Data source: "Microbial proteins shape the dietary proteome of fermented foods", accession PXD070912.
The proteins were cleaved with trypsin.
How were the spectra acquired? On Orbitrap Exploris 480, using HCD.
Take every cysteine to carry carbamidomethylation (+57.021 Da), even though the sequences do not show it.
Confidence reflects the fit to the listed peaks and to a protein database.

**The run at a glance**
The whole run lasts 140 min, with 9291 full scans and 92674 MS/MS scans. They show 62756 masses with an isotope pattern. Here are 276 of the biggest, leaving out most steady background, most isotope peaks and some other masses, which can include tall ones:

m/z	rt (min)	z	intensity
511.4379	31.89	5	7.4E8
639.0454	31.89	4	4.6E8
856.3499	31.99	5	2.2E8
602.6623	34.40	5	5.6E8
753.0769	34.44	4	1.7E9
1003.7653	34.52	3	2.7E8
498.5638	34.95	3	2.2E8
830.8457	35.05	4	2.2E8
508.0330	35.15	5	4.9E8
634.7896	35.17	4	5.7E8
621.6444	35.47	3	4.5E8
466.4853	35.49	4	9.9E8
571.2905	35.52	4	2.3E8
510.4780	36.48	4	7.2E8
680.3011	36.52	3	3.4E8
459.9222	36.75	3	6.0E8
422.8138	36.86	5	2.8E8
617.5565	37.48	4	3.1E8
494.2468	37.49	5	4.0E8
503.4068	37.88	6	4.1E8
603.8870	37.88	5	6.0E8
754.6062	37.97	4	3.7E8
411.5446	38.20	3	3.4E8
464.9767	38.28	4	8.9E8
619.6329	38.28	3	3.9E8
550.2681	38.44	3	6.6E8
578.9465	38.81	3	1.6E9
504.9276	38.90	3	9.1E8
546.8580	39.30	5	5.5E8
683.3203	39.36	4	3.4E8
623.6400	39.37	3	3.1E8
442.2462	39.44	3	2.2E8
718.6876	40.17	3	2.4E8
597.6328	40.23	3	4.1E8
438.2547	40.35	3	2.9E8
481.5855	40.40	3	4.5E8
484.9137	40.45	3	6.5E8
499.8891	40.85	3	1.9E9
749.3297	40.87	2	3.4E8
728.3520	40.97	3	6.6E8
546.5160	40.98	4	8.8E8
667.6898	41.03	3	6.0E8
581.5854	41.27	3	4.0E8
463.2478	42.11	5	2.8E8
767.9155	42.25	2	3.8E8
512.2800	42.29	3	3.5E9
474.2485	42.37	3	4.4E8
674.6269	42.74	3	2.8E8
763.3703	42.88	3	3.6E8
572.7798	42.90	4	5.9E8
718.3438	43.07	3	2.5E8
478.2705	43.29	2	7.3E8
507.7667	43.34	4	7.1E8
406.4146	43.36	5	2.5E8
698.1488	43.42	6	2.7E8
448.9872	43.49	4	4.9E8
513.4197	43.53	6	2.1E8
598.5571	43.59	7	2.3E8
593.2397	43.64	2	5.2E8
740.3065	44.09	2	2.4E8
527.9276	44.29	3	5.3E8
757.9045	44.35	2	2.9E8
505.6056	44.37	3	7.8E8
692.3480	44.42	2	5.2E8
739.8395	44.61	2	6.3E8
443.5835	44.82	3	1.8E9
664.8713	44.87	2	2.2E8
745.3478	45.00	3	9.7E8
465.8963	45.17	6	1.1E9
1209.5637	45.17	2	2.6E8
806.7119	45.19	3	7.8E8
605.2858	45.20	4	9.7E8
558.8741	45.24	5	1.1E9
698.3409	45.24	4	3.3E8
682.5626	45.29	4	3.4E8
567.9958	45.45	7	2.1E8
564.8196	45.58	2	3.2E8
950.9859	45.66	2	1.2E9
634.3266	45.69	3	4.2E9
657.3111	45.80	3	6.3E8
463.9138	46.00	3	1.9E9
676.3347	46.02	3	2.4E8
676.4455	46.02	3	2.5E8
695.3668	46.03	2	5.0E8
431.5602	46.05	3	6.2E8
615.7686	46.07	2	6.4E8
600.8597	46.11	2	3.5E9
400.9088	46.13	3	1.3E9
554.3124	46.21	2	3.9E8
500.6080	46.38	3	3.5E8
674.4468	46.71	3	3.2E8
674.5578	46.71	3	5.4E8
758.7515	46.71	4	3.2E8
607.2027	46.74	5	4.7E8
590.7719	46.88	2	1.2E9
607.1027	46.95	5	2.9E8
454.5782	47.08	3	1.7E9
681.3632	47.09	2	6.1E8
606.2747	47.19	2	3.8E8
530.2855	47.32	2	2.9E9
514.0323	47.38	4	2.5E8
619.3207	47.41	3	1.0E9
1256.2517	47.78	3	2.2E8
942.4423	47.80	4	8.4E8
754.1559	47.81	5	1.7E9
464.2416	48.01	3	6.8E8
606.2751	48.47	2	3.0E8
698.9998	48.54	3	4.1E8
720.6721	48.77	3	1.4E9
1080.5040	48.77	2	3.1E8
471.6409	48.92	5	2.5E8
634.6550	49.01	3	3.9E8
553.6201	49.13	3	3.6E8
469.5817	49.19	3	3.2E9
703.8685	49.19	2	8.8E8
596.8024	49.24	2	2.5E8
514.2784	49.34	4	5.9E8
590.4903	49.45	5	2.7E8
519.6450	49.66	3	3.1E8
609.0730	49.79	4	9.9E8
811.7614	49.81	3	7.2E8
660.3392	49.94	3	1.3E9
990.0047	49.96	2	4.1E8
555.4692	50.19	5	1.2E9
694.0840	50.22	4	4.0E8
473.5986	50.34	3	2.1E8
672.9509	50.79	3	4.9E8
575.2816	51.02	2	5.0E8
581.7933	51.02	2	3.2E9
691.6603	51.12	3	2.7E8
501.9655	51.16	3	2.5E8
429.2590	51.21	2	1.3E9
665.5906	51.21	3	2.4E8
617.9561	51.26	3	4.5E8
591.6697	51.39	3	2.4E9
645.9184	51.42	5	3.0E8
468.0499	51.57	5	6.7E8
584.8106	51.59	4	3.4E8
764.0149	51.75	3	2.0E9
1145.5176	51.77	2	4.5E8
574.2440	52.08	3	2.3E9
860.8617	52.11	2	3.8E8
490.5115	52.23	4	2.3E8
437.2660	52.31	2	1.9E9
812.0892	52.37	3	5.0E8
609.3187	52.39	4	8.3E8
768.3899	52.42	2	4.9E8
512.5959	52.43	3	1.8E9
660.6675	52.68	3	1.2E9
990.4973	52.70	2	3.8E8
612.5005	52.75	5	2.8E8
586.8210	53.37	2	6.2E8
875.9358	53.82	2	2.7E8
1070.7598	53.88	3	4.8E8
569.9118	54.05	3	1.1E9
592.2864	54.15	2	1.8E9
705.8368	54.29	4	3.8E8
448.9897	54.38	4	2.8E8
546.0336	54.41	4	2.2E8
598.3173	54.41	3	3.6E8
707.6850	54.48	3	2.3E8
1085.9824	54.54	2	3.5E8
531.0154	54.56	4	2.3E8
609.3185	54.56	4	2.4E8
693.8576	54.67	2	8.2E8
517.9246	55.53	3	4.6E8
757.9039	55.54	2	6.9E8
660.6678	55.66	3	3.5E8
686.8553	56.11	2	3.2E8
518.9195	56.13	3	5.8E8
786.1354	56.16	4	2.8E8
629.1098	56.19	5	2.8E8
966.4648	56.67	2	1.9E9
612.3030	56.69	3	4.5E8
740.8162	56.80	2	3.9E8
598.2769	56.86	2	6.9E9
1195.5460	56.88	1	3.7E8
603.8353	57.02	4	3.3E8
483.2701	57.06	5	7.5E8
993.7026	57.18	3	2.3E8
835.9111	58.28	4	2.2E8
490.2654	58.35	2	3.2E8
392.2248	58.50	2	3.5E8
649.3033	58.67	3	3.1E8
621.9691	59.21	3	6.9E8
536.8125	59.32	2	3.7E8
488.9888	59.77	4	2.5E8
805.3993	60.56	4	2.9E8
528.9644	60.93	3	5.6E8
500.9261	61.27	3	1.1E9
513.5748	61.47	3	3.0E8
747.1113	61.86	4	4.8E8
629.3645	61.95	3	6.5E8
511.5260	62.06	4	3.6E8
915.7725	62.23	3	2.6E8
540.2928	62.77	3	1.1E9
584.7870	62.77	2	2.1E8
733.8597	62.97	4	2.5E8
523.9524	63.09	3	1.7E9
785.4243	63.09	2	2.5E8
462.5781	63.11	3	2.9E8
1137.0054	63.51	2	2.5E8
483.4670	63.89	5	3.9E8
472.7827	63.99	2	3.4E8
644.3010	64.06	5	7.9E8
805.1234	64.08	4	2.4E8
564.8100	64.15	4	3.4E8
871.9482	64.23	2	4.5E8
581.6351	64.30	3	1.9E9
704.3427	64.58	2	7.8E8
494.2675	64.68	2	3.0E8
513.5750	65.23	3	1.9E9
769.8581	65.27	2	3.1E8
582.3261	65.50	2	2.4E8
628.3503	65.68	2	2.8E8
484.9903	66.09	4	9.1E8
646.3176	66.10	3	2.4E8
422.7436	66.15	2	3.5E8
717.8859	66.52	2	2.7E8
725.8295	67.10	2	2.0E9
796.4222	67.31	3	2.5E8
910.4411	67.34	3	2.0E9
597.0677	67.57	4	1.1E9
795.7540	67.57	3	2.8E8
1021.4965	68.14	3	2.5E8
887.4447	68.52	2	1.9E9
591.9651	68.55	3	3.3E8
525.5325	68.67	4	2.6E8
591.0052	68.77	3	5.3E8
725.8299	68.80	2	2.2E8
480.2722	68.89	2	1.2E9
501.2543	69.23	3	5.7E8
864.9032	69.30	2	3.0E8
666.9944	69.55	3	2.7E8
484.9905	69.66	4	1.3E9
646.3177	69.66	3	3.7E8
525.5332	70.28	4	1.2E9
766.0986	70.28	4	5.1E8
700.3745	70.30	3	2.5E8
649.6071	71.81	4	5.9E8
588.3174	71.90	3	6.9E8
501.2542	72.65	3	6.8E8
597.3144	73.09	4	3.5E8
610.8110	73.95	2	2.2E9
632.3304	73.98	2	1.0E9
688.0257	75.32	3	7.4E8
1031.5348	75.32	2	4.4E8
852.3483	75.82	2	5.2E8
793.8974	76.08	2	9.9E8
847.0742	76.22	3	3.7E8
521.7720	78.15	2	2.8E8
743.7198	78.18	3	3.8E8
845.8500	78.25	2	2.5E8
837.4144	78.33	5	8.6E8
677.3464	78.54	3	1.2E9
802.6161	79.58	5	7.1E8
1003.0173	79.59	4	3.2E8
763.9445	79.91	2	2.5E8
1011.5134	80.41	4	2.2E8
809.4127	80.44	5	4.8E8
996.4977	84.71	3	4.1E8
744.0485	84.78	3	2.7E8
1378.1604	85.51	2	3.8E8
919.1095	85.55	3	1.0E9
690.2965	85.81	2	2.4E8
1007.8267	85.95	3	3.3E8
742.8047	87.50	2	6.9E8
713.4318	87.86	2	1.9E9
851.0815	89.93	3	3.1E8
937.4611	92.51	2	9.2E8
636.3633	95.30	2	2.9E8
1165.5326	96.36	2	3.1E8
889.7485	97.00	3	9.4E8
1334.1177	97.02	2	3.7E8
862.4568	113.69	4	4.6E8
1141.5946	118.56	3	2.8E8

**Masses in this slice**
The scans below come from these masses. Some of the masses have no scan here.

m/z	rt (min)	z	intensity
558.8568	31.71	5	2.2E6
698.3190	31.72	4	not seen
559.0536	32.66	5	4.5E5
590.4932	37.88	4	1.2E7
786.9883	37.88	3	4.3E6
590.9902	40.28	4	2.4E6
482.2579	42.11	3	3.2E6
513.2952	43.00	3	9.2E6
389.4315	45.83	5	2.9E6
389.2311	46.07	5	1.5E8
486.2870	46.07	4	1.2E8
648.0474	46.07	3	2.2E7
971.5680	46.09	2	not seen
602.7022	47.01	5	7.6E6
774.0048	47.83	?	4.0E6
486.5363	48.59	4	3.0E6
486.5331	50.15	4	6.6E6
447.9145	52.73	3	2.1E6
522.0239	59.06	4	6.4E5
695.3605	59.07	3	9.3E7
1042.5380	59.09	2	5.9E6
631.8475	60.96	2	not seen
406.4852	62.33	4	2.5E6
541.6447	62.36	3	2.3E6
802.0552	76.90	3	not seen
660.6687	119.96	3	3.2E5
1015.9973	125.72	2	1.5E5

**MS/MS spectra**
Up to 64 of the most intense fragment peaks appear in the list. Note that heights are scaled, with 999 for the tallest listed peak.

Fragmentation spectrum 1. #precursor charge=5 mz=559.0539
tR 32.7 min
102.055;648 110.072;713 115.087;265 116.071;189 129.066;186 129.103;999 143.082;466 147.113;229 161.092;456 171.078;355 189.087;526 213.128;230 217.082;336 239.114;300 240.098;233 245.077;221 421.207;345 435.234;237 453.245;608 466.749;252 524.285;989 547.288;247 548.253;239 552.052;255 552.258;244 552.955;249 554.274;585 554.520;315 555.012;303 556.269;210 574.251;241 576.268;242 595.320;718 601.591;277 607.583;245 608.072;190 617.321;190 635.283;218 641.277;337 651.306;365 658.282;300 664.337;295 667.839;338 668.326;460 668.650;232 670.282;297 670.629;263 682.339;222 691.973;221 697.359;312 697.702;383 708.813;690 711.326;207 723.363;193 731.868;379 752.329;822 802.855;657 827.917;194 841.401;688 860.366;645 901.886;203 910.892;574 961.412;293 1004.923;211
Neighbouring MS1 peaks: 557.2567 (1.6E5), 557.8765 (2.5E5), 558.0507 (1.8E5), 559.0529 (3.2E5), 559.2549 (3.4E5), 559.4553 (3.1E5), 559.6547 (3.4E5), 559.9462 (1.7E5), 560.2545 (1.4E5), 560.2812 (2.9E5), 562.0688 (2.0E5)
Peak labels:
- 102.055: imm(E)
- 110.072: imm(H)
- 115.087: int. AA-CO
- 129.103: y1-H2O
- 143.082: int. AA
- 147.113: y1
- 161.092: int. ST-CO
- 171.078: int. ST-H2O
- 189.087: int. ST
- 217.082: int. TD
- 239.114: b2
- 421.207: y7++
- 435.234: b4-H2O
- 453.245: b4
- 524.285: b5
- 595.320: b6
- 641.277: y17+++
- 651.306: y11++
- 664.337: b7-H2O
- 670.282: y18+++
- 708.813: y12++
- 752.329: y13++
- 802.855: y14++
- 841.401: y7
- 860.366: y15++
- 901.886: y16-H2O++
- 910.892: y16++
- 961.412: y17++
- 1004.923: y18++
Peptide candidates:
* HTTIAASTSTTDTSDAN(+0.98)HHPTTEHEK (confidence 90%)

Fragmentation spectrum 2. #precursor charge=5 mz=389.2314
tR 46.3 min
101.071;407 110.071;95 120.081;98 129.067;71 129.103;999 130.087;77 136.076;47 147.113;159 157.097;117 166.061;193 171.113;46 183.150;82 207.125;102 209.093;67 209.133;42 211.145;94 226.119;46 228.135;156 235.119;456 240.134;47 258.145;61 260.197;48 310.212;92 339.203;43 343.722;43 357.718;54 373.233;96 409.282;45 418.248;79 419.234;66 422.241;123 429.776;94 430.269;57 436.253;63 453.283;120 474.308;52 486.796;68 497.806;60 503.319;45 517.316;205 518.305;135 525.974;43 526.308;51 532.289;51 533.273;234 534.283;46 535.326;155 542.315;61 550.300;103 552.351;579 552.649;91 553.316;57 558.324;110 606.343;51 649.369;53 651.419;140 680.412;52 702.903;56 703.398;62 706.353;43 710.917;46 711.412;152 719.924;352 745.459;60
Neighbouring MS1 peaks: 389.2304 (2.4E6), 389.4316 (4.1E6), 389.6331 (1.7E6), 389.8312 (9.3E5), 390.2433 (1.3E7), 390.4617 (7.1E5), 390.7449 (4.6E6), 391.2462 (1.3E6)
Peak labels:
- 101.071: imm(Q)
- 110.071: imm(H)
- 129.103: y1-H2O
- 130.087: y1-NH3
- 147.113: y1
- 171.113: b2
- 211.145: y5+++
- 260.197: y2
- 339.203: int. PLQ
- 357.718: b7++
- 373.233: y6++
- 429.776: y7++
- 486.796: y8++
- 503.319: y4
- 525.974: y13+++
- 526.308: y13+++ isotope
- 534.283: b10-NH3++
- 542.315: y9-NH3++
- 558.324: y14+++
- 606.343: y10-NH3++
- 710.917: y12-H2O++
- 711.412: b13-H2O++
- 719.924: y12++
- 745.459: y6
Peptide candidates:
* LGVPHPLQQNLNKDKIK (confidence 99%)

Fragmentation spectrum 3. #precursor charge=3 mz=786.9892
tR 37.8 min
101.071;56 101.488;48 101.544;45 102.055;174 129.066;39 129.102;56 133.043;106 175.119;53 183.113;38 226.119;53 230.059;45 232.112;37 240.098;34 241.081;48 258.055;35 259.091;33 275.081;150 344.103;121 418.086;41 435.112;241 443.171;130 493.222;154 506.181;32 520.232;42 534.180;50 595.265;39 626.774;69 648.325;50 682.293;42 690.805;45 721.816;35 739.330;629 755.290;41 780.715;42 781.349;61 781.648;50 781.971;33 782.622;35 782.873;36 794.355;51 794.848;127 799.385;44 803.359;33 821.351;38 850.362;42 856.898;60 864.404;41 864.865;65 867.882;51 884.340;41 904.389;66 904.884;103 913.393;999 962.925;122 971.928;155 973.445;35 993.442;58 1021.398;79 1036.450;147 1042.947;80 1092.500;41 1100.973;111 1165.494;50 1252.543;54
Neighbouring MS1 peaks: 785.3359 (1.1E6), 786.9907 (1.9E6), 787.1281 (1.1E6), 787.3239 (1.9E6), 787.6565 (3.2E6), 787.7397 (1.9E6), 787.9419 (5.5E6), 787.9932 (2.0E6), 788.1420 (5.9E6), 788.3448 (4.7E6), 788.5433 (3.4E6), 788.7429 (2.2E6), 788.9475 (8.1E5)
Peak labels:
- 102.055: imm(E)
- 133.043: a1
- 175.119: y1
- 258.055: b2-NH3
- 275.081: b2
- 418.086: b3-NH3
- 435.112: b3
- 534.180: b4
- 595.265: y4
- 755.290: y5
- 821.351: y13++
- 864.865: y14++
- 884.340: y6
- 904.389: y15-H2O++
- 904.884: y15-NH3++
- 913.393: y15++
- 962.925: y16++
- 1021.398: y7
- 1042.947: y17++
Peptide candidates:
* CNCVPSGTYGNKHECPCYR (confidence 99%)

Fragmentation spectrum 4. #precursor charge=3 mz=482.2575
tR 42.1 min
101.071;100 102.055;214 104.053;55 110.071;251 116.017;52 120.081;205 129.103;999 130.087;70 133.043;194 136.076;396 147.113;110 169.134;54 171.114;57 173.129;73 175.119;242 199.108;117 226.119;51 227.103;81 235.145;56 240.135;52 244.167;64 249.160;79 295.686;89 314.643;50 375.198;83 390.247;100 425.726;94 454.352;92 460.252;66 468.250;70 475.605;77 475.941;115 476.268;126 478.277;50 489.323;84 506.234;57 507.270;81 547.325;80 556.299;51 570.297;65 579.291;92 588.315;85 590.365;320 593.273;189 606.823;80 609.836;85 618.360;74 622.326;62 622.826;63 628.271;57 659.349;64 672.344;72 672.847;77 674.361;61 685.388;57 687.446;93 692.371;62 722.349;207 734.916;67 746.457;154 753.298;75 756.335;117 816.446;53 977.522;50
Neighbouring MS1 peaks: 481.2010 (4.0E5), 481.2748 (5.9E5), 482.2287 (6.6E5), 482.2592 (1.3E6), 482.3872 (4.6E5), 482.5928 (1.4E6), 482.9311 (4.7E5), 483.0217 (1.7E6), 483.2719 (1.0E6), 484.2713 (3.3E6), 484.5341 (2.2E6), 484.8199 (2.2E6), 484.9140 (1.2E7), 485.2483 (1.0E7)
Peak labels:
- 101.071: imm(Q)
- 102.055: imm(E)
- 133.043: imm(C(cam))
- 175.119: y1
- 199.108: a2
- 227.103: b2
- 295.686: y5++
- 390.247: y3
- 468.250: b4
- 590.365: y5
- 609.836: y11++
- 628.271: b5
- 674.361: y12++
- 746.457: y7
- 756.335: b7
- 977.522: y9
Peptide candidates:
* PELQCAGVTVSKR (confidence 99%)

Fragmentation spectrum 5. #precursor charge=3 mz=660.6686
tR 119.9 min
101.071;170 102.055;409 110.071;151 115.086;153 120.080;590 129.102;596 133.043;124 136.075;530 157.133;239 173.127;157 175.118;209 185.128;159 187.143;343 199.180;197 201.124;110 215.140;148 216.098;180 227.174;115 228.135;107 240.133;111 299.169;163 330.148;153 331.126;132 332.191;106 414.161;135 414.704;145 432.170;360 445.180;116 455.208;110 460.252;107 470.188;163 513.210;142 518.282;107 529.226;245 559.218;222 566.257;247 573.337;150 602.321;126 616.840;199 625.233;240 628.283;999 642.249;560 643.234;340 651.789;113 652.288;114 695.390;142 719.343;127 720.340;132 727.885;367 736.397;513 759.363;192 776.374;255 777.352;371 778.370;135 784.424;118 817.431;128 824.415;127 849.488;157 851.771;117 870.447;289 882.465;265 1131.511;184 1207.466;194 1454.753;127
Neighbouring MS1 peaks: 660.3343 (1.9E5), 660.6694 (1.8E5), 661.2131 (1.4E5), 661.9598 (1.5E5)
Peak labels: -
Peptide candidates: unidentified

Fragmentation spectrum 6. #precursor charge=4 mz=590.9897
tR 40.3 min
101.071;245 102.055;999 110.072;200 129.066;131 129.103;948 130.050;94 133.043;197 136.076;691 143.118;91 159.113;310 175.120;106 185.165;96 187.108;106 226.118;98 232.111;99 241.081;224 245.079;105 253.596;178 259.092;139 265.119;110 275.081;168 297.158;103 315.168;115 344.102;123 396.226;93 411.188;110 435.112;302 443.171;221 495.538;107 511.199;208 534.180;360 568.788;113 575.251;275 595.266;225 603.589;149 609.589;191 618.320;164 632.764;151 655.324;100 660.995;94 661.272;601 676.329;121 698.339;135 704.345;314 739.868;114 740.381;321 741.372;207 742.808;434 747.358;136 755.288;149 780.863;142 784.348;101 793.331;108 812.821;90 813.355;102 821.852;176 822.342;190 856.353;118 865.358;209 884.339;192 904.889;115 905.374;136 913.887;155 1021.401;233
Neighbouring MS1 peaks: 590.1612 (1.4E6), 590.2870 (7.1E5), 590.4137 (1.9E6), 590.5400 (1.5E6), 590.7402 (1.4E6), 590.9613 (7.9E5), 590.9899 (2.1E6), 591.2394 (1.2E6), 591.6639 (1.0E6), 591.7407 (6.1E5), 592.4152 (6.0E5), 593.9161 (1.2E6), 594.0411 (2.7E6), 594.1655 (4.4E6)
Peak labels:
- 102.055: imm(E)
- 110.072: imm(H)
- 133.043: a1
- 136.076: imm(Y)
- 175.120: y1
- 265.119: int. TY
- 275.081: b2
- 435.112: b3
- 495.538: y11+++
- 511.199: y7++
- 534.180: b4
- 575.251: y8++
- 595.266: y4
- 609.589: y15+++
- 632.764: y9++
- 661.272: y10++
- 742.808: y11++
- 755.288: y5
- 793.331: y12++
- 821.852: y13++
- 856.353: y14-H2O++
- 865.358: y14++
- 884.339: y6
- 904.889: y15-H2O++
- 905.374: y15-NH3++
- 913.887: y15++
- 1021.401: y7
Peptide candidates:
* CNCVPSGTYGN(+0.98)KHECPCYR at M+1 (confidence 90%)

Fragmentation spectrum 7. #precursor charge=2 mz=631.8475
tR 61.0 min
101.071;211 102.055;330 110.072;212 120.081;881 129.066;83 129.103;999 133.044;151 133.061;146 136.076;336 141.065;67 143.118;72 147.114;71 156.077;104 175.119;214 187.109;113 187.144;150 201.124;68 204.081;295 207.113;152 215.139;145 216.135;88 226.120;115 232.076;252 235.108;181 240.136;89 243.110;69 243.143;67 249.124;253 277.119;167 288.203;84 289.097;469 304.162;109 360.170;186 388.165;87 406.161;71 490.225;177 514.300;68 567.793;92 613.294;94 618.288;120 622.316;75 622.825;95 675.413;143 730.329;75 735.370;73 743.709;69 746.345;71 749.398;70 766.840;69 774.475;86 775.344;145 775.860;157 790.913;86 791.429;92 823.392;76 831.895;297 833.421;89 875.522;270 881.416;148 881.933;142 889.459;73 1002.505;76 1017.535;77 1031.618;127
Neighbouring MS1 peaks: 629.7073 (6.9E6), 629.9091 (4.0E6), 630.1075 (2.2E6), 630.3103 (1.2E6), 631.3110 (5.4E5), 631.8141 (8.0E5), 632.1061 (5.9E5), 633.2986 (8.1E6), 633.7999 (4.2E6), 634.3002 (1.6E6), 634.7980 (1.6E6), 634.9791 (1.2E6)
Peak labels:
- 133.044: a1
- 133.061: y1
- 204.081: a2
- 232.076: b2
- 289.097: b3
- 360.170: a4
- 388.165: b4
- 675.413: y6
- 774.475: y7
- 875.522: y8
- 1017.535: b10
- 1031.618: y10
Peptide candidates:
* CAGVTVSKLTLN (confidence 99%)

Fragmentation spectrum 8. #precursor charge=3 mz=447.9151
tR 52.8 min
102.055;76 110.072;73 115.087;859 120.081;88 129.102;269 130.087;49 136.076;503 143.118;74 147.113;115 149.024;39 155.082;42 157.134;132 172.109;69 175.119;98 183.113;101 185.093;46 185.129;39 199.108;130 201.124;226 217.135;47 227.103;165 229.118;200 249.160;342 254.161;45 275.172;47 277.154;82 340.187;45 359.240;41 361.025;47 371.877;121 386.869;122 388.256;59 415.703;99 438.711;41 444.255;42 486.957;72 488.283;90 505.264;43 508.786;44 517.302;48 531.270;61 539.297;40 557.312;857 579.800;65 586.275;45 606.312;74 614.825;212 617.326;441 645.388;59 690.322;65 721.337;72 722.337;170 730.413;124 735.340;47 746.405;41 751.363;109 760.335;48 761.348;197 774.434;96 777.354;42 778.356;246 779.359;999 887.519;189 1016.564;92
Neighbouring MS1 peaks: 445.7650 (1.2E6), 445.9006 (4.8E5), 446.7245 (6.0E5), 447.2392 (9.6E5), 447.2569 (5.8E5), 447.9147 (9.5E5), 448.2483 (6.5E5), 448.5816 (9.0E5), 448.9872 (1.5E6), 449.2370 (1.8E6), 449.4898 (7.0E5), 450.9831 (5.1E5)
Peak labels:
- 102.055: imm(E)
- 129.102: y1-H2O
- 130.087: y1-NH3
- 147.113: y1
- 201.124: a2
- 229.118: b2
- 275.172: y3
- 340.187: int. PEL
- 371.877: y10+++
- 388.256: y4
- 508.786: y9++
- 517.302: y5
- 557.312: y10++
- 606.312: y11-NH3++
- 614.825: y11++
- 645.388: y6
- 774.434: y7
- 887.519: y8
- 1016.564: y9
Peptide candidates:
* IDPELEKEIGAK (confidence 99%)

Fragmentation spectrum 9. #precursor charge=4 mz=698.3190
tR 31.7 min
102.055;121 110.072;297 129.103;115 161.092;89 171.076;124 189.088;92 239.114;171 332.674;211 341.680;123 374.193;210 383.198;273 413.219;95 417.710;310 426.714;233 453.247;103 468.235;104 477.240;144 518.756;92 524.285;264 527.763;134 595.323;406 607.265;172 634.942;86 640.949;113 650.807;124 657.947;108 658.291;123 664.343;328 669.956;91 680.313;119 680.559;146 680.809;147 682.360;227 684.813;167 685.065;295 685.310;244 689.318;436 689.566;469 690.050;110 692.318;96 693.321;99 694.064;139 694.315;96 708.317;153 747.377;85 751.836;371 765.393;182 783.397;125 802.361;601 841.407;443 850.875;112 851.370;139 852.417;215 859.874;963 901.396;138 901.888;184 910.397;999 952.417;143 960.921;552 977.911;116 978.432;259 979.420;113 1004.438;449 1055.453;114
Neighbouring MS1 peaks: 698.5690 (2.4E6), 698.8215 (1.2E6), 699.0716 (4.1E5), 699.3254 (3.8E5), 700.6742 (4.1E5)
Compared with scan 1, this peptide measures about 0.99 Da lighter. Shared peaks include scan 1's b2, b4, b5, b6 and y7. Shifted by that mass, divided by the ion's charge: scan 1's y11++ to 650.807, y12++ to 708.317, y13++ to 751.836, y14++ to 802.361, y15++ to 859.874.
Peak labels:
- 102.055: imm(E)
- 110.072: imm(H)
- 129.103: y1-H2O
- 161.092: int. ST-CO
- 171.076: int. ST-H2O
- 189.088: int. ST
- 239.114: b2
- 332.674: b7-H2O++
- 341.680: b7++
- 383.198: b8-H2O++
- 413.219: y3
- 426.714: b9-H2O++
- 453.247: b4
- 477.240: b10-H2O++
- 524.285: b5
- 527.763: b11-H2O++
- 595.323: b6
- 607.265: y16+++
- 640.949: y17+++
- 650.807: y11++
- 664.343: b7-H2O
- 669.956: y18+++
- 682.360: b7
- 694.064: precursor-NH3++++
- 694.315: precursor-NH3++++ isotope
- 708.317: y12++
- 751.836: y13++
- 765.393: b8-H2O
- 783.397: b8
- 802.361: y14++
- 841.407: y7
- 850.875: y15-H2O++
- 851.370: y15-H2O++ isotope
- 852.417: b9-H2O
- 859.874: y15++
- 901.396: y16-H2O++
- 901.888: y16-NH3++
- 910.397: y16++
- 952.417: y17-NH3++
- 960.921: y17++
- 1004.438: y18++
Peptide candidates:
* HTTIAASTSTTDTSDANHHPTTEHEK (confidence 99%)

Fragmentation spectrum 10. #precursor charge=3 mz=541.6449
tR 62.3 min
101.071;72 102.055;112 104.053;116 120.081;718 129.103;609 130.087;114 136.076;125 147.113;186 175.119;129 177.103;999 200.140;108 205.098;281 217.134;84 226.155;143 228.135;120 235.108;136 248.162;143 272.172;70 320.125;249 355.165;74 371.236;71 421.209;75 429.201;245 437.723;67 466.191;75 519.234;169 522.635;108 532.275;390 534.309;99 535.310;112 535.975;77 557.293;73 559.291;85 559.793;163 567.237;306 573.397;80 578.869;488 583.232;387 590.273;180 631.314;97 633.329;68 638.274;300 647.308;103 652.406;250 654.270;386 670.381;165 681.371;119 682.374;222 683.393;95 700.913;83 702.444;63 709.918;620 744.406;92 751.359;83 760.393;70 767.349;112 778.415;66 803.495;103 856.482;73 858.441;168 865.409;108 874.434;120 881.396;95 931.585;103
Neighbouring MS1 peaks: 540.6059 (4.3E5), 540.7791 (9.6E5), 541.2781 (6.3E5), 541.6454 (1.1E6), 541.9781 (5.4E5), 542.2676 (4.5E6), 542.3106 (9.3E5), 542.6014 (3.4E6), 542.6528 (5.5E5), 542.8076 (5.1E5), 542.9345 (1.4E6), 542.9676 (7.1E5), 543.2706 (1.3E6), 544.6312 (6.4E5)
Peak labels:
- 102.055: imm(E)
- 120.081: imm(F)
- 129.103: y1-H2O
- 130.087: y1-NH3
- 147.113: y1
- 177.103: a2
- 205.098: b2
- 248.162: y2
- 320.125: b3
- 522.635: y13+++
- 573.397: y5
- 578.869: y10++
- 652.406: y11++
- 700.913: y12-H2O++
- 702.444: y6
- 709.918: y12++
- 803.495: y7
- 931.585: y8
Peptide candidates:
* GFDFPKKTEVLLTK (confidence 99%)
Another precursor seems to contribute: M(+15.99)EKELINLATMCR (3+, m/z 542.27): y1 175.119, y3 466.191, y4 567.237, y5 638.274, b5 647.308, y6 751.359, b6 760.393, y7 865.409, b7 874.434

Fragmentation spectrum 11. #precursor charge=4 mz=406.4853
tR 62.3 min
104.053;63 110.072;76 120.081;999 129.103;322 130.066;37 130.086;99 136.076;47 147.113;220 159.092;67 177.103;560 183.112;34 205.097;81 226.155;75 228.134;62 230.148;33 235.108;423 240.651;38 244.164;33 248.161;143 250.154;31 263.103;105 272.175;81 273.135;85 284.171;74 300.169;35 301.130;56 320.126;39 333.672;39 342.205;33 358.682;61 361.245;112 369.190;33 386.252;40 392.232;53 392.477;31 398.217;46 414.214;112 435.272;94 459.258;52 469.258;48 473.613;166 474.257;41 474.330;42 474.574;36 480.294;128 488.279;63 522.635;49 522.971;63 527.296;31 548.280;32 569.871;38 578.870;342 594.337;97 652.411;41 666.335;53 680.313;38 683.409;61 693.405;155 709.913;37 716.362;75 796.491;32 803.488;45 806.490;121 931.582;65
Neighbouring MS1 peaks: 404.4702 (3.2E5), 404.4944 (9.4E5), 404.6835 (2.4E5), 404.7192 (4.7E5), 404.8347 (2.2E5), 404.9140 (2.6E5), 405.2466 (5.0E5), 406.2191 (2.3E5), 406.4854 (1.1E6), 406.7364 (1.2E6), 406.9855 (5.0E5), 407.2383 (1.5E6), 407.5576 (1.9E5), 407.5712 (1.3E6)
Same neutral mass as scan 10, at another charge and at about the same time. The peaks in common include scan 10's y1, y2, y7, y8, y10++, y11++, y12++ and y13+++.
Peak labels:
- 120.081: imm(F)
- 129.103: y1-H2O
- 130.086: y1-NH3
- 147.113: y1
- 177.103: a2
- 205.097: b2
- 226.155: int. PK
- 230.148: y2-H2O
- 235.108: int. FD-CO
- 248.161: y2
- 263.103: int. FD
- 320.126: b3
- 342.205: int. EVL
- 361.245: y3
- 386.252: y10+++
- 392.232: y13++++
- 435.272: y11+++
- 459.258: b12+++
- 473.613: y12+++
- 474.330: y4
- 522.635: y13+++
- 522.971: y13+++ isotope
- 569.871: y10-H2O++
- 578.870: y10++
- 652.411: y11++
- 683.409: int. PKKTEV
- 709.913: y12++
- 803.488: y7
- 931.582: y8
Peptide candidates:
* GFDFPKKTEVLLTK (confidence 99%)

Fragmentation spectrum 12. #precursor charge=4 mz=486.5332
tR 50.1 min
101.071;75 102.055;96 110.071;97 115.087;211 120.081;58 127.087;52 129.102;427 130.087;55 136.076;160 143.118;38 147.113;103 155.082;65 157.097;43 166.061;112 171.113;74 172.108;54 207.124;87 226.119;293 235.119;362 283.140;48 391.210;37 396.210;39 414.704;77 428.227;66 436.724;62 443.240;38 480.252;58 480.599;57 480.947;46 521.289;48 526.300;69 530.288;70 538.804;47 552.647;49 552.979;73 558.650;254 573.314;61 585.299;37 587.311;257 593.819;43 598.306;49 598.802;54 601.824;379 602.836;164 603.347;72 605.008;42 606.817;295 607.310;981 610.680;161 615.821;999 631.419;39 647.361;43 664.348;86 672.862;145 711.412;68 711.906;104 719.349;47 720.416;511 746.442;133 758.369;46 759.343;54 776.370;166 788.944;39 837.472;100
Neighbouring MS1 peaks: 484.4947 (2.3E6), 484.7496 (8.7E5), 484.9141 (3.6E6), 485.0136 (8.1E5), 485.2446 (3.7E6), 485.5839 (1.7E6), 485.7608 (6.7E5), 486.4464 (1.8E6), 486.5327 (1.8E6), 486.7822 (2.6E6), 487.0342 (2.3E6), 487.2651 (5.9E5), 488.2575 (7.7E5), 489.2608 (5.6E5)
Peak labels:
- 101.071: imm(Q)
- 110.071: imm(H)
- 129.102: y1-H2O
- 130.087: y1-NH3
- 143.118: a2
- 147.113: y1
- 171.113: b2
- 391.210: int. GVPH
- 526.300: y13+++
- 558.650: y14+++
- 573.314: int. PHPLQ
- 610.680: y16+++
- 631.419: y5
- 711.412: y12-H2O++
- 720.416: y12++
- 746.442: y6
- 788.944: y13++
- 837.472: y14++
Peptide candidates:
* LGVPHPLQQNLDKDKIK (confidence 99%)

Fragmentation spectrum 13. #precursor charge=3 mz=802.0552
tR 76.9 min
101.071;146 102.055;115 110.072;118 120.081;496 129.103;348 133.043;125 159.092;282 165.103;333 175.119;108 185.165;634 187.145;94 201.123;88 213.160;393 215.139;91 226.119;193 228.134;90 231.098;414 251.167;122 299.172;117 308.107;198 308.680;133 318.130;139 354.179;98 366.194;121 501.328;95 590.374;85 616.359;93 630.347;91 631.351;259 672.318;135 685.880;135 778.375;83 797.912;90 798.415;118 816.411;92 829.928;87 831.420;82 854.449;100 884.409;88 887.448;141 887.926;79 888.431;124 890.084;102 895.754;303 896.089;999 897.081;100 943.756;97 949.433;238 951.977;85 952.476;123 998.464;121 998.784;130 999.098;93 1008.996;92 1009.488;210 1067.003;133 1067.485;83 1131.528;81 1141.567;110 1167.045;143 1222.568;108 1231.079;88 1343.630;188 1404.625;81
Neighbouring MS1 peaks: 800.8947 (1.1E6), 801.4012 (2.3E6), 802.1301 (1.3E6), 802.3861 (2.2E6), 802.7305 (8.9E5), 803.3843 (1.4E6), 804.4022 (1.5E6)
Peak labels:
- 101.071: imm(Q)
- 102.055: imm(E)
- 110.072: imm(H)
- 120.081: imm(F)
- 231.098: y2
- 318.130: y3
- 816.411: y7
- 831.420: b7
- 887.448: y8
- 1404.625: b12
Peptide candidates:
* HFLAQSFNTNEDIAEKLQSPD (confidence 75%)
* none of these (confidence 25%)

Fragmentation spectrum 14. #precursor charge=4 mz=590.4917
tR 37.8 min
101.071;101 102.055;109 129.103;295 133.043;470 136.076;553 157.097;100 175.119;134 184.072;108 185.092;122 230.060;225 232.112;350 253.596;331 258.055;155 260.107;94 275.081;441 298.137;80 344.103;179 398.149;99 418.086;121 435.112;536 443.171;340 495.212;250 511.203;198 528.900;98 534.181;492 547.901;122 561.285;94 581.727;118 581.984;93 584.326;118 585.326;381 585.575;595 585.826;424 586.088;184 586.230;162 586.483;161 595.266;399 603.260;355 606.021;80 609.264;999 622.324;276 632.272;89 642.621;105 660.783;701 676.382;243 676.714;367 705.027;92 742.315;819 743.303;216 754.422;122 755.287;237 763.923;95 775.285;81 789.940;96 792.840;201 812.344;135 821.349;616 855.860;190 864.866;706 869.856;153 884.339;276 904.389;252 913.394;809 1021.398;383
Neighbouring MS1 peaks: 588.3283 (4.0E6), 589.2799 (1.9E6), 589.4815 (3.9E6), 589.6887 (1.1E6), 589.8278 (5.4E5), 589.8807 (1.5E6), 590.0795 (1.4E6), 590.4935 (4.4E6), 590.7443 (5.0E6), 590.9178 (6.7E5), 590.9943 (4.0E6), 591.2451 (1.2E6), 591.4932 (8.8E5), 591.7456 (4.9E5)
The same neutral mass as scan 3, at another charge and at about the same time. Shared peaks include scan 3's b4, y1, y4, y6, y7, y13++, y14++ and y15++.
Peak labels:
- 102.055: imm(E)
- 133.043: a1
- 136.076: imm(Y)
- 157.097: int. PS-CO
- 175.119: y1
- 185.092: int. PS
- 232.112: int. CV-CO
- 258.055: b2-NH3
- 260.107: int. CV
- 275.081: b2
- 298.137: y4++
- 418.086: b3-NH3
- 435.112: b3
- 495.212: y11+++
- 511.203: y7++
- 528.900: y12+++
- 534.181: b4
- 547.901: y13+++
- 595.266: y4
- 609.264: y15+++
- 632.272: y9++
- 660.783: y10++
- 742.315: y11++
- 775.285: b7
- 792.840: y12++
- 812.344: y13-H2O++
- 821.349: y13++
- 855.860: y14-H2O++
- 864.866: y14++
- 884.339: y6
- 904.389: y15-H2O++
- 913.394: y15++
- 1021.398: y7
Peptide candidates:
* CNCVPSGTYGNKHECPCYR (confidence 99%)

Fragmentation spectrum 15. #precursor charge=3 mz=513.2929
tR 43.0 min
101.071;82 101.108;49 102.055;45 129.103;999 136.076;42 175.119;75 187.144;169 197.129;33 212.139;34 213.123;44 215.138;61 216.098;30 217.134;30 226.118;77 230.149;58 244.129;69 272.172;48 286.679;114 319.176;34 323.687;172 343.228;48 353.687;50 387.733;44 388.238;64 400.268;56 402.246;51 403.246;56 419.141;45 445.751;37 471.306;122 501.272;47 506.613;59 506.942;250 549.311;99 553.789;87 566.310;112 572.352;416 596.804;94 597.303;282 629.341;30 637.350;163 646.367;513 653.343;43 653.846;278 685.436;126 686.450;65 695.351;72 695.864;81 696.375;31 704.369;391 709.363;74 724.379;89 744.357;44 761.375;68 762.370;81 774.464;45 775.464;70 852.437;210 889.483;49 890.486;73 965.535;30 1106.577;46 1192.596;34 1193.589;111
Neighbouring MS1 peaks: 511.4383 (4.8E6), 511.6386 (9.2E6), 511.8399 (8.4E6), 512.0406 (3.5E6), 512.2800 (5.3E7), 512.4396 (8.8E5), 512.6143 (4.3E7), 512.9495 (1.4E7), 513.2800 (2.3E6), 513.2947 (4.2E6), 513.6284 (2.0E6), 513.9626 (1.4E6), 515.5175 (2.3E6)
Peak labels:
- 101.071: imm(Q)
- 101.108: imm(K)
- 136.076: imm(Y)
- 175.119: y1
- 272.172: y2
- 286.679: y5++
- 319.176: b5++
- 353.687: b6-H2O++
- 400.268: y3
- 403.246: b3
- 471.306: y4
- 566.310: b4
- 572.352: y5
- 637.350: b5
- 685.436: y6
- 724.379: b6
- 852.437: b7
- 965.535: b8
Peptide candidates:
* RVFYASQITAKPR at M+1 (confidence 99%)

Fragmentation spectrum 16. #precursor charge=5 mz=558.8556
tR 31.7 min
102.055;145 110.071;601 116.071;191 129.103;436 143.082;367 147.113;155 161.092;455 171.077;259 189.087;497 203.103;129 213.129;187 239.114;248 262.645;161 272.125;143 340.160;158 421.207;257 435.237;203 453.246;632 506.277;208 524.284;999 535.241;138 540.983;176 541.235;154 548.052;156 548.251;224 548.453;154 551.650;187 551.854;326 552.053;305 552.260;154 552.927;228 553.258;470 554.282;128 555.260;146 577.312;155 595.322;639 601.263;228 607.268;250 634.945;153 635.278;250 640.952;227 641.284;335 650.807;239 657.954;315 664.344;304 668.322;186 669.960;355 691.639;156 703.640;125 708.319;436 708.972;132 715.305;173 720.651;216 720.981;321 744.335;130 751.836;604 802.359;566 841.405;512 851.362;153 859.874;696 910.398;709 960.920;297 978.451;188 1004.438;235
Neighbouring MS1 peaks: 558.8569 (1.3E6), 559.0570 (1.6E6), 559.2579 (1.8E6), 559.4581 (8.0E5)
Same neutral mass as scan 9, in a different charge state and at about the same time. The peaks in common include that scan's y14++, y15++, y16++, y16+++, y17++, y17+++, y18++ and y18+++.
Peak labels:
- 102.055: imm(E)
- 110.071: imm(H)
- 129.103: y1-H2O
- 143.082: int. AA
- 147.113: y1
- 161.092: int. ST-CO
- 171.077: int. ST-H2O
- 189.087: int. ST
- 203.103: int. TT
- 239.114: b2
- 262.645: b5++
- 340.160: b3
- 421.207: y7++
- 435.237: b4-H2O
- 453.246: b4
- 506.277: b5-H2O
- 524.284: b5
- 535.241: y14+++
- 555.260: precursor-H2O^5
- 577.312: b6-H2O
- 595.322: b6
- 607.268: y16+++
- 640.952: y17+++
- 641.284: y17+++ isotope
- 650.807: y11++
- 664.344: b7-H2O
- 669.960: y18+++
- 703.640: y19+++
- 708.319: y12++
- 751.836: y13++
- 802.359: y14++
- 841.405: y7
- 851.362: y15-NH3++
- 859.874: y15++
- 910.398: y16++
- 960.920: y17++
- 1004.438: y18++
Peptide candidates:
* HTTIAASTSTTDTSDANHHPTTEHEK (confidence 99%)

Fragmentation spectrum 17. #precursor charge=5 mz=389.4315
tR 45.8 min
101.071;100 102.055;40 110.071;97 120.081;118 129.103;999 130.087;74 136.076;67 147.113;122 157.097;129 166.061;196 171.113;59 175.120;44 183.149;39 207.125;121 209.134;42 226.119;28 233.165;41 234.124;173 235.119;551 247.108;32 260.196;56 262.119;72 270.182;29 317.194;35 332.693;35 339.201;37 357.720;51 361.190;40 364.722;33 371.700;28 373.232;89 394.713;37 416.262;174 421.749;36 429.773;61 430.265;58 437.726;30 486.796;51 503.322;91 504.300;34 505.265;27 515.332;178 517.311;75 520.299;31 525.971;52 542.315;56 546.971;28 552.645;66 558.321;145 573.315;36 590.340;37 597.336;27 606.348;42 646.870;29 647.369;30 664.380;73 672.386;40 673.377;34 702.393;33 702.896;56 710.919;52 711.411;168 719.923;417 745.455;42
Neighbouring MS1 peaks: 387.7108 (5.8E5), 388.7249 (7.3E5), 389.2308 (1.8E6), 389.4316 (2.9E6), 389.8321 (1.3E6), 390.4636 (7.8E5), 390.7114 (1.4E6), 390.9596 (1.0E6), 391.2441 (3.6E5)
Peak labels:
- 101.071: imm(Q)
- 110.071: imm(H)
- 129.103: y1-H2O
- 130.087: y1-NH3
- 147.113: y1
- 171.113: b2
- 260.196: y2
- 270.182: b3
- 339.201: int. PLQ
- 357.720: b7++
- 364.722: y6-NH3++
- 373.232: y6++
- 421.749: b8++
- 429.773: y7++
- 486.796: y8++
- 503.322: y4
- 504.300: b5
- 525.971: y13+++
- 542.315: y9-NH3++
- 558.321: y14+++
- 573.315: int. PHPLQ
- 590.340: b11-H2O++
- 606.348: y10-NH3++
- 710.919: y12-H2O++
- 711.411: b13-H2O++
- 719.923: y12++
- 745.455: y6
Peptide candidates:
* LGVPHPLQQNLNKDKIK at M+1 (confidence 90%)

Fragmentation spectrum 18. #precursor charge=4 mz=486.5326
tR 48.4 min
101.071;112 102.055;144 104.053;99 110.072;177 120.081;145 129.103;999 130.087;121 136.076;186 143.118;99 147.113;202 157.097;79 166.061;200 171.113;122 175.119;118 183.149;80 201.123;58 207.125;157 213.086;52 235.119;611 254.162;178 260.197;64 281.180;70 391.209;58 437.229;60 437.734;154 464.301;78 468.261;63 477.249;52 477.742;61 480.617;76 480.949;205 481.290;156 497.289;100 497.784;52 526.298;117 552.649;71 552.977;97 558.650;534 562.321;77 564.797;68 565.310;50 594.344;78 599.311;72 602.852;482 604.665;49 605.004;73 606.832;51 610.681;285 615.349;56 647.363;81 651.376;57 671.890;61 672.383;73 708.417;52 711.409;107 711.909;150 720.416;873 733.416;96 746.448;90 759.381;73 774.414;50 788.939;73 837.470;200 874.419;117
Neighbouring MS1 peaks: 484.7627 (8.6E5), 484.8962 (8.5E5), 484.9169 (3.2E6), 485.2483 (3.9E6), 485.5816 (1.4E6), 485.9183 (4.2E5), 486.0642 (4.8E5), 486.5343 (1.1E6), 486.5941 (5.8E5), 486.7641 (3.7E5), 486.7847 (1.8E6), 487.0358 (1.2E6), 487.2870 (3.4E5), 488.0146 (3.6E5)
The same precursor as scan 12, but 2 min earlier. The peaks in common include that scan's y1, y6, y12++, y13++, y13+++, y14++, y14+++ and y16+++.
Peak labels:
- 101.071: imm(Q)
- 110.072: imm(H)
- 129.103: y1-H2O
- 130.087: y1-NH3
- 143.118: a2
- 147.113: y1
- 171.113: b2
- 260.197: y2
- 391.209: int. GVPH
- 480.617: y12+++
- 526.298: y13+++
- 558.650: y14+++
- 606.832: y10-NH3++
- 610.681: y16+++
- 615.349: y10++
- 671.890: y11++
- 711.409: y12-H2O++
- 711.909: y12-H2O++ isotope
- 720.416: y12++
- 746.448: y6
- 788.939: y13++
- 837.470: y14++
Peptide candidates:
* LGVPHPLQQNLDKDKIK (confidence 99%)

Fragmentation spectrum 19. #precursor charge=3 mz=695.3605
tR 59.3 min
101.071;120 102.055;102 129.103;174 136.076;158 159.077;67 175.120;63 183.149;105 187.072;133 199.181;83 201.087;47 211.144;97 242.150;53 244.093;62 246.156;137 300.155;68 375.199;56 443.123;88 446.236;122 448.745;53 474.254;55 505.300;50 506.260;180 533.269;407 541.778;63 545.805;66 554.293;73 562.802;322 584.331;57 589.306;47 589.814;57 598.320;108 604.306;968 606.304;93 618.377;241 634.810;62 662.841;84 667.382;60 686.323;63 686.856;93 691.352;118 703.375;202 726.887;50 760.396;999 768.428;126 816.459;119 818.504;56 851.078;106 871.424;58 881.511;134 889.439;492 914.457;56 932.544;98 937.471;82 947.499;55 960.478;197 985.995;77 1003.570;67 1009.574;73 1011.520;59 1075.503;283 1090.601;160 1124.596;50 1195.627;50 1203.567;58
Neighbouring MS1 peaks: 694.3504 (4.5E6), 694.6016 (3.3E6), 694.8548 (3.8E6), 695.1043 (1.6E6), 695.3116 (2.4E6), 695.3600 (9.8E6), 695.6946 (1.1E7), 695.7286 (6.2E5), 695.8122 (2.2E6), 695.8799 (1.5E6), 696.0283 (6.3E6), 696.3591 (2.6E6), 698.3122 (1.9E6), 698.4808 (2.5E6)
Peak labels:
- 101.071: imm(Q)
- 102.055: imm(E)
- 159.077: int. AS
- 175.120: y1
- 183.149: a2
- 187.072: int. AD
- 201.087: int. AE
- 211.144: b2
- 242.150: int. LQ
- 244.093: int. QD
- 246.156: y2
- 375.199: y3
- 446.236: y4
- 533.269: y5
- 554.293: b11-NH3++
- 562.802: b11++
- 598.320: b12++
- 604.306: y6
- 662.841: b13++
- 667.382: b7
- 691.352: b14++
- 703.375: y7
- 760.396: y8
- 768.428: b8
- 871.424: y9-H2O
- 881.511: b9
- 889.439: y9
- 937.471: y19++
- 960.478: y10
- 985.995: y20++
- 1009.574: b10
- 1075.503: y11
- 1124.596: b11
- 1195.627: b12
- 1203.567: y12
Peptide candidates:
* LPADKAATLQDAEGVASAEAR (confidence 99%)

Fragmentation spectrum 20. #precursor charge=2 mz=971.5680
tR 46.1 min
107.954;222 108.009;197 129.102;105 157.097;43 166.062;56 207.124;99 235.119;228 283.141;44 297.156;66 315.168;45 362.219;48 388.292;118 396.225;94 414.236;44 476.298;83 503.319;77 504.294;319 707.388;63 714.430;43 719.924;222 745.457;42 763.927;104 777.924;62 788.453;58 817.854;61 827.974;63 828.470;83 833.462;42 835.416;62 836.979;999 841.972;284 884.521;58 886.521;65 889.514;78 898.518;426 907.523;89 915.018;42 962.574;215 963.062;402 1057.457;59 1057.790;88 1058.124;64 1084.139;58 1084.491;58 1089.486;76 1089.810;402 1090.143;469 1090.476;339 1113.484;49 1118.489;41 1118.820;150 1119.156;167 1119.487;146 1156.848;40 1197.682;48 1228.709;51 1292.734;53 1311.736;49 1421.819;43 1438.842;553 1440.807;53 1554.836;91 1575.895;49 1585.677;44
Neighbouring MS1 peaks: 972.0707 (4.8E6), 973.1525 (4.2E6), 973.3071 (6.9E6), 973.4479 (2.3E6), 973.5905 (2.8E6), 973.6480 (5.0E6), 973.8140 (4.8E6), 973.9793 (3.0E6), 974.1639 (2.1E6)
Same neutral mass as scan 2, in a different charge state and at about the same time. Shared peaks include scan 2's y4, y6 and y12++.
Peak labels:
- 129.102: y1-H2O
- 157.097: int. GV
- 207.124: int. PH-CO
- 235.119: int. PH
- 388.292: y3
- 476.298: a5
- 503.319: y4
- 504.294: b5
- 714.430: b7
- 719.924: y12++
- 745.457: y6
- 777.924: b14++
- 788.453: y13++
- 827.974: y14-H2O++
- 828.470: y14-NH3++
- 833.462: b15-NH3++
- 836.979: y14++
- 841.972: b15++
- 886.521: y15++
- 889.514: b16-H2O++
- 898.518: b16++
- 915.018: y16++
- 963.062: precursor-NH3++
- 1197.682: b11
- 1228.709: y10
- 1438.842: y12
- 1554.836: b14
- 1575.895: y13
Peptide candidates:
* LGVPHPLQQNLNKDKIK (confidence 99%)

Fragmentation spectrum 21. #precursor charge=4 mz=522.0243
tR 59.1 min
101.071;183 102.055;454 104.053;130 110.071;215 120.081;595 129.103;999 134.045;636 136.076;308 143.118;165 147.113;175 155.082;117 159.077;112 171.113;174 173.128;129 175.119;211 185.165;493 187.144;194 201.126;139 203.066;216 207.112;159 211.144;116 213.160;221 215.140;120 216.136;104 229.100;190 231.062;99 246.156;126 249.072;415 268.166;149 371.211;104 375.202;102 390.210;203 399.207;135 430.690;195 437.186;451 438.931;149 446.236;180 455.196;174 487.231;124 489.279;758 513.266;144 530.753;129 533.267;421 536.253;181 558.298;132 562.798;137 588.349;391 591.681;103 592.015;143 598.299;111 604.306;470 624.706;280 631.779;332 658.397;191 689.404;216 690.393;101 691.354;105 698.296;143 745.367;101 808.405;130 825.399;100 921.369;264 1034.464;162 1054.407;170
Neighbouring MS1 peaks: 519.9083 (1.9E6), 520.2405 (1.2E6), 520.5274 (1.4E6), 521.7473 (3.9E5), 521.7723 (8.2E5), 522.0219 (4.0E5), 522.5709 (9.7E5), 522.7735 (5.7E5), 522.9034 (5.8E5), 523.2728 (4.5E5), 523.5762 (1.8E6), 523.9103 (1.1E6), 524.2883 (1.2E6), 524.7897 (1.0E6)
Peak labels:
- 101.071: imm(Q)
- 102.055: imm(E)
- 175.119: y1
- 211.144: b2
- 246.156: y2
- 375.202: y3
- 446.236: y4
- 533.267: y5
- 562.798: b11++
- 604.306: y6
- 691.354: b14++
Peptide candidates:
* LPADKAATLQDAEGVASAEAR at M+1 (confidence 90%)

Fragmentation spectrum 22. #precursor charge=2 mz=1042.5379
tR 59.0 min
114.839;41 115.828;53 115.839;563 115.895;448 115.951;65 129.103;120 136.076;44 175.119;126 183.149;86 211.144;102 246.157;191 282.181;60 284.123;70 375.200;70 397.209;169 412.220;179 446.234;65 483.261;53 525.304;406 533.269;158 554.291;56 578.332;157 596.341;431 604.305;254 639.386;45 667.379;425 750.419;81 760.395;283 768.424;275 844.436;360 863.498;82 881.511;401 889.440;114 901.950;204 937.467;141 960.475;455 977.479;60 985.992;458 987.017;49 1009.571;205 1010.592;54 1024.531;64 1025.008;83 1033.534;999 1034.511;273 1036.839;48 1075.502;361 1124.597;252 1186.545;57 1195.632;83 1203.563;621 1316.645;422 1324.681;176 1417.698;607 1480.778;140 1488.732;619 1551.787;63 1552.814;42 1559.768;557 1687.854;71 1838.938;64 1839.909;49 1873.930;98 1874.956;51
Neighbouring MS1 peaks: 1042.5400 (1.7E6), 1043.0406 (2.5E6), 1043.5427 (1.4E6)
The same neutral mass as scan 19, at another charge and at about the same time. The peaks in common include that scan's y6, y8, y9, y10, y11, y12, y19++ and y20++.
Peak labels:
- 175.119: y1
- 183.149: a2
- 211.144: b2
- 246.157: y2
- 282.181: b3
- 284.123: int. PAD
- 375.200: y3
- 397.209: b4
- 412.220: int. PADK
- 446.234: y4
- 483.261: int. PADKA
- 525.304: b5
- 533.269: y5
- 554.291: b11-NH3++
- 578.332: b6-H2O
- 596.341: b6
- 604.305: y6
- 639.386: a7
- 667.379: b7
- 750.419: b8-H2O
- 760.395: y8
- 768.424: b8
- 844.436: y17++
- 863.498: b9-H2O
- 881.511: b9
- 889.440: y9
- 901.950: y18++
- 937.467: y19++
- 960.475: y10
- 977.479: y20-NH3++
- 985.992: y20++
- 1009.571: b10
- 1033.534: precursor-H2O++
- 1075.502: y11
- 1124.597: b11
- 1186.545: y12-NH3
- 1195.632: b12
- 1203.563: y12
- 1316.645: y13
- 1324.681: b13
- 1417.698: y14
- 1480.778: b15
- 1488.732: y15
- 1559.768: y16
- 1687.854: y17
- 1873.930: y19
Peptide candidates:
* LPADKAATLQDAEGVASAEAR (confidence 99%)

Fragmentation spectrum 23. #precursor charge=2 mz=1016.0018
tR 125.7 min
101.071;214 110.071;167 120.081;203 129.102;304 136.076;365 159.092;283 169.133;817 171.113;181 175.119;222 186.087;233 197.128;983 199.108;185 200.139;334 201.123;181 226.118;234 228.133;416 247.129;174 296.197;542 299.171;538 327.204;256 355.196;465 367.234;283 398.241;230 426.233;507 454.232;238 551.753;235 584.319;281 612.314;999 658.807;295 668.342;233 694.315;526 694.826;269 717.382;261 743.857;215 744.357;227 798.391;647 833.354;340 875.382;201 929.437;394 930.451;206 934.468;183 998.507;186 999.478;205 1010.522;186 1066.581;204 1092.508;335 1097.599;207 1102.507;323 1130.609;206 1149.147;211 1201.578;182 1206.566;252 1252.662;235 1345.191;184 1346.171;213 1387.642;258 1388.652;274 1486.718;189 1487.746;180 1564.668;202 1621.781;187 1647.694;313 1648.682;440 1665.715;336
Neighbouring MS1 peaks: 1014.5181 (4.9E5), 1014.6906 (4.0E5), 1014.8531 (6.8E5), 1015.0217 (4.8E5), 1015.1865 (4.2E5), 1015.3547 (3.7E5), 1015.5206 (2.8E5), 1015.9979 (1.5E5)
Peak labels:
- 101.071: imm(Q)
- 201.123: a2
- 247.129: y2
- 875.382: b9
- 1102.507: b11
- 1201.578: b12
- 1387.642: b14
- 1388.652: b14 isotope
- 1486.718: b15
Peptide candidates:
* DLGGDSTTQQVVDAVIANLD (confidence 90%)

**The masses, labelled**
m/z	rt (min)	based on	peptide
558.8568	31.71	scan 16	HTTIAASTSTTDTSDANHHPTTEHEK
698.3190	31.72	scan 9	HTTIAASTSTTDTSDANHHPTTEHEK
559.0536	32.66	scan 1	HTTIAASTSTTDTSDAN(+0.98)HHPTTEHEK
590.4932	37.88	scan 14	CNCVPSGTYGNKHECPCYR
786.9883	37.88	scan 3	CNCVPSGTYGNKHECPCYR
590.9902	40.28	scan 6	CNCVPSGTYGN(+0.98)KHECPCYR at M+1
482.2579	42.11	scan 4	PELQCAGVTVSKR
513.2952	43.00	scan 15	RVFYASQITAKPR at M+1
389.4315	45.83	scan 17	LGVPHPLQQNLNKDKIK at M+1
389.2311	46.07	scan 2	LGVPHPLQQNLNKDKIK
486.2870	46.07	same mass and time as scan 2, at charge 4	LGVPHPLQQNLNKDKIK
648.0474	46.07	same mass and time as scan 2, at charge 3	LGVPHPLQQNLNKDKIK
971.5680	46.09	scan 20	LGVPHPLQQNLNKDKIK
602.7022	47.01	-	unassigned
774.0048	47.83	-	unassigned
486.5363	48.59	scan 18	LGVPHPLQQNLDKDKIK
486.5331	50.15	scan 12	LGVPHPLQQNLDKDKIK
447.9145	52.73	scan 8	IDPELEKEIGAK
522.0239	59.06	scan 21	LPADKAATLQDAEGVASAEAR at M+1
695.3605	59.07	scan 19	LPADKAATLQDAEGVASAEAR
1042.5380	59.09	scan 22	LPADKAATLQDAEGVASAEAR
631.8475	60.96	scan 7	CAGVTVSKLTLN
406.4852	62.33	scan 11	GFDFPKKTEVLLTK
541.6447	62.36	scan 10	GFDFPKKTEVLLTK
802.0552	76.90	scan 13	HFLAQSFNTNEDIAEKLQSPD (uncertain)
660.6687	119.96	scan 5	unassigned
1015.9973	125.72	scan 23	DLGGDSTTQQVVDAVIANLD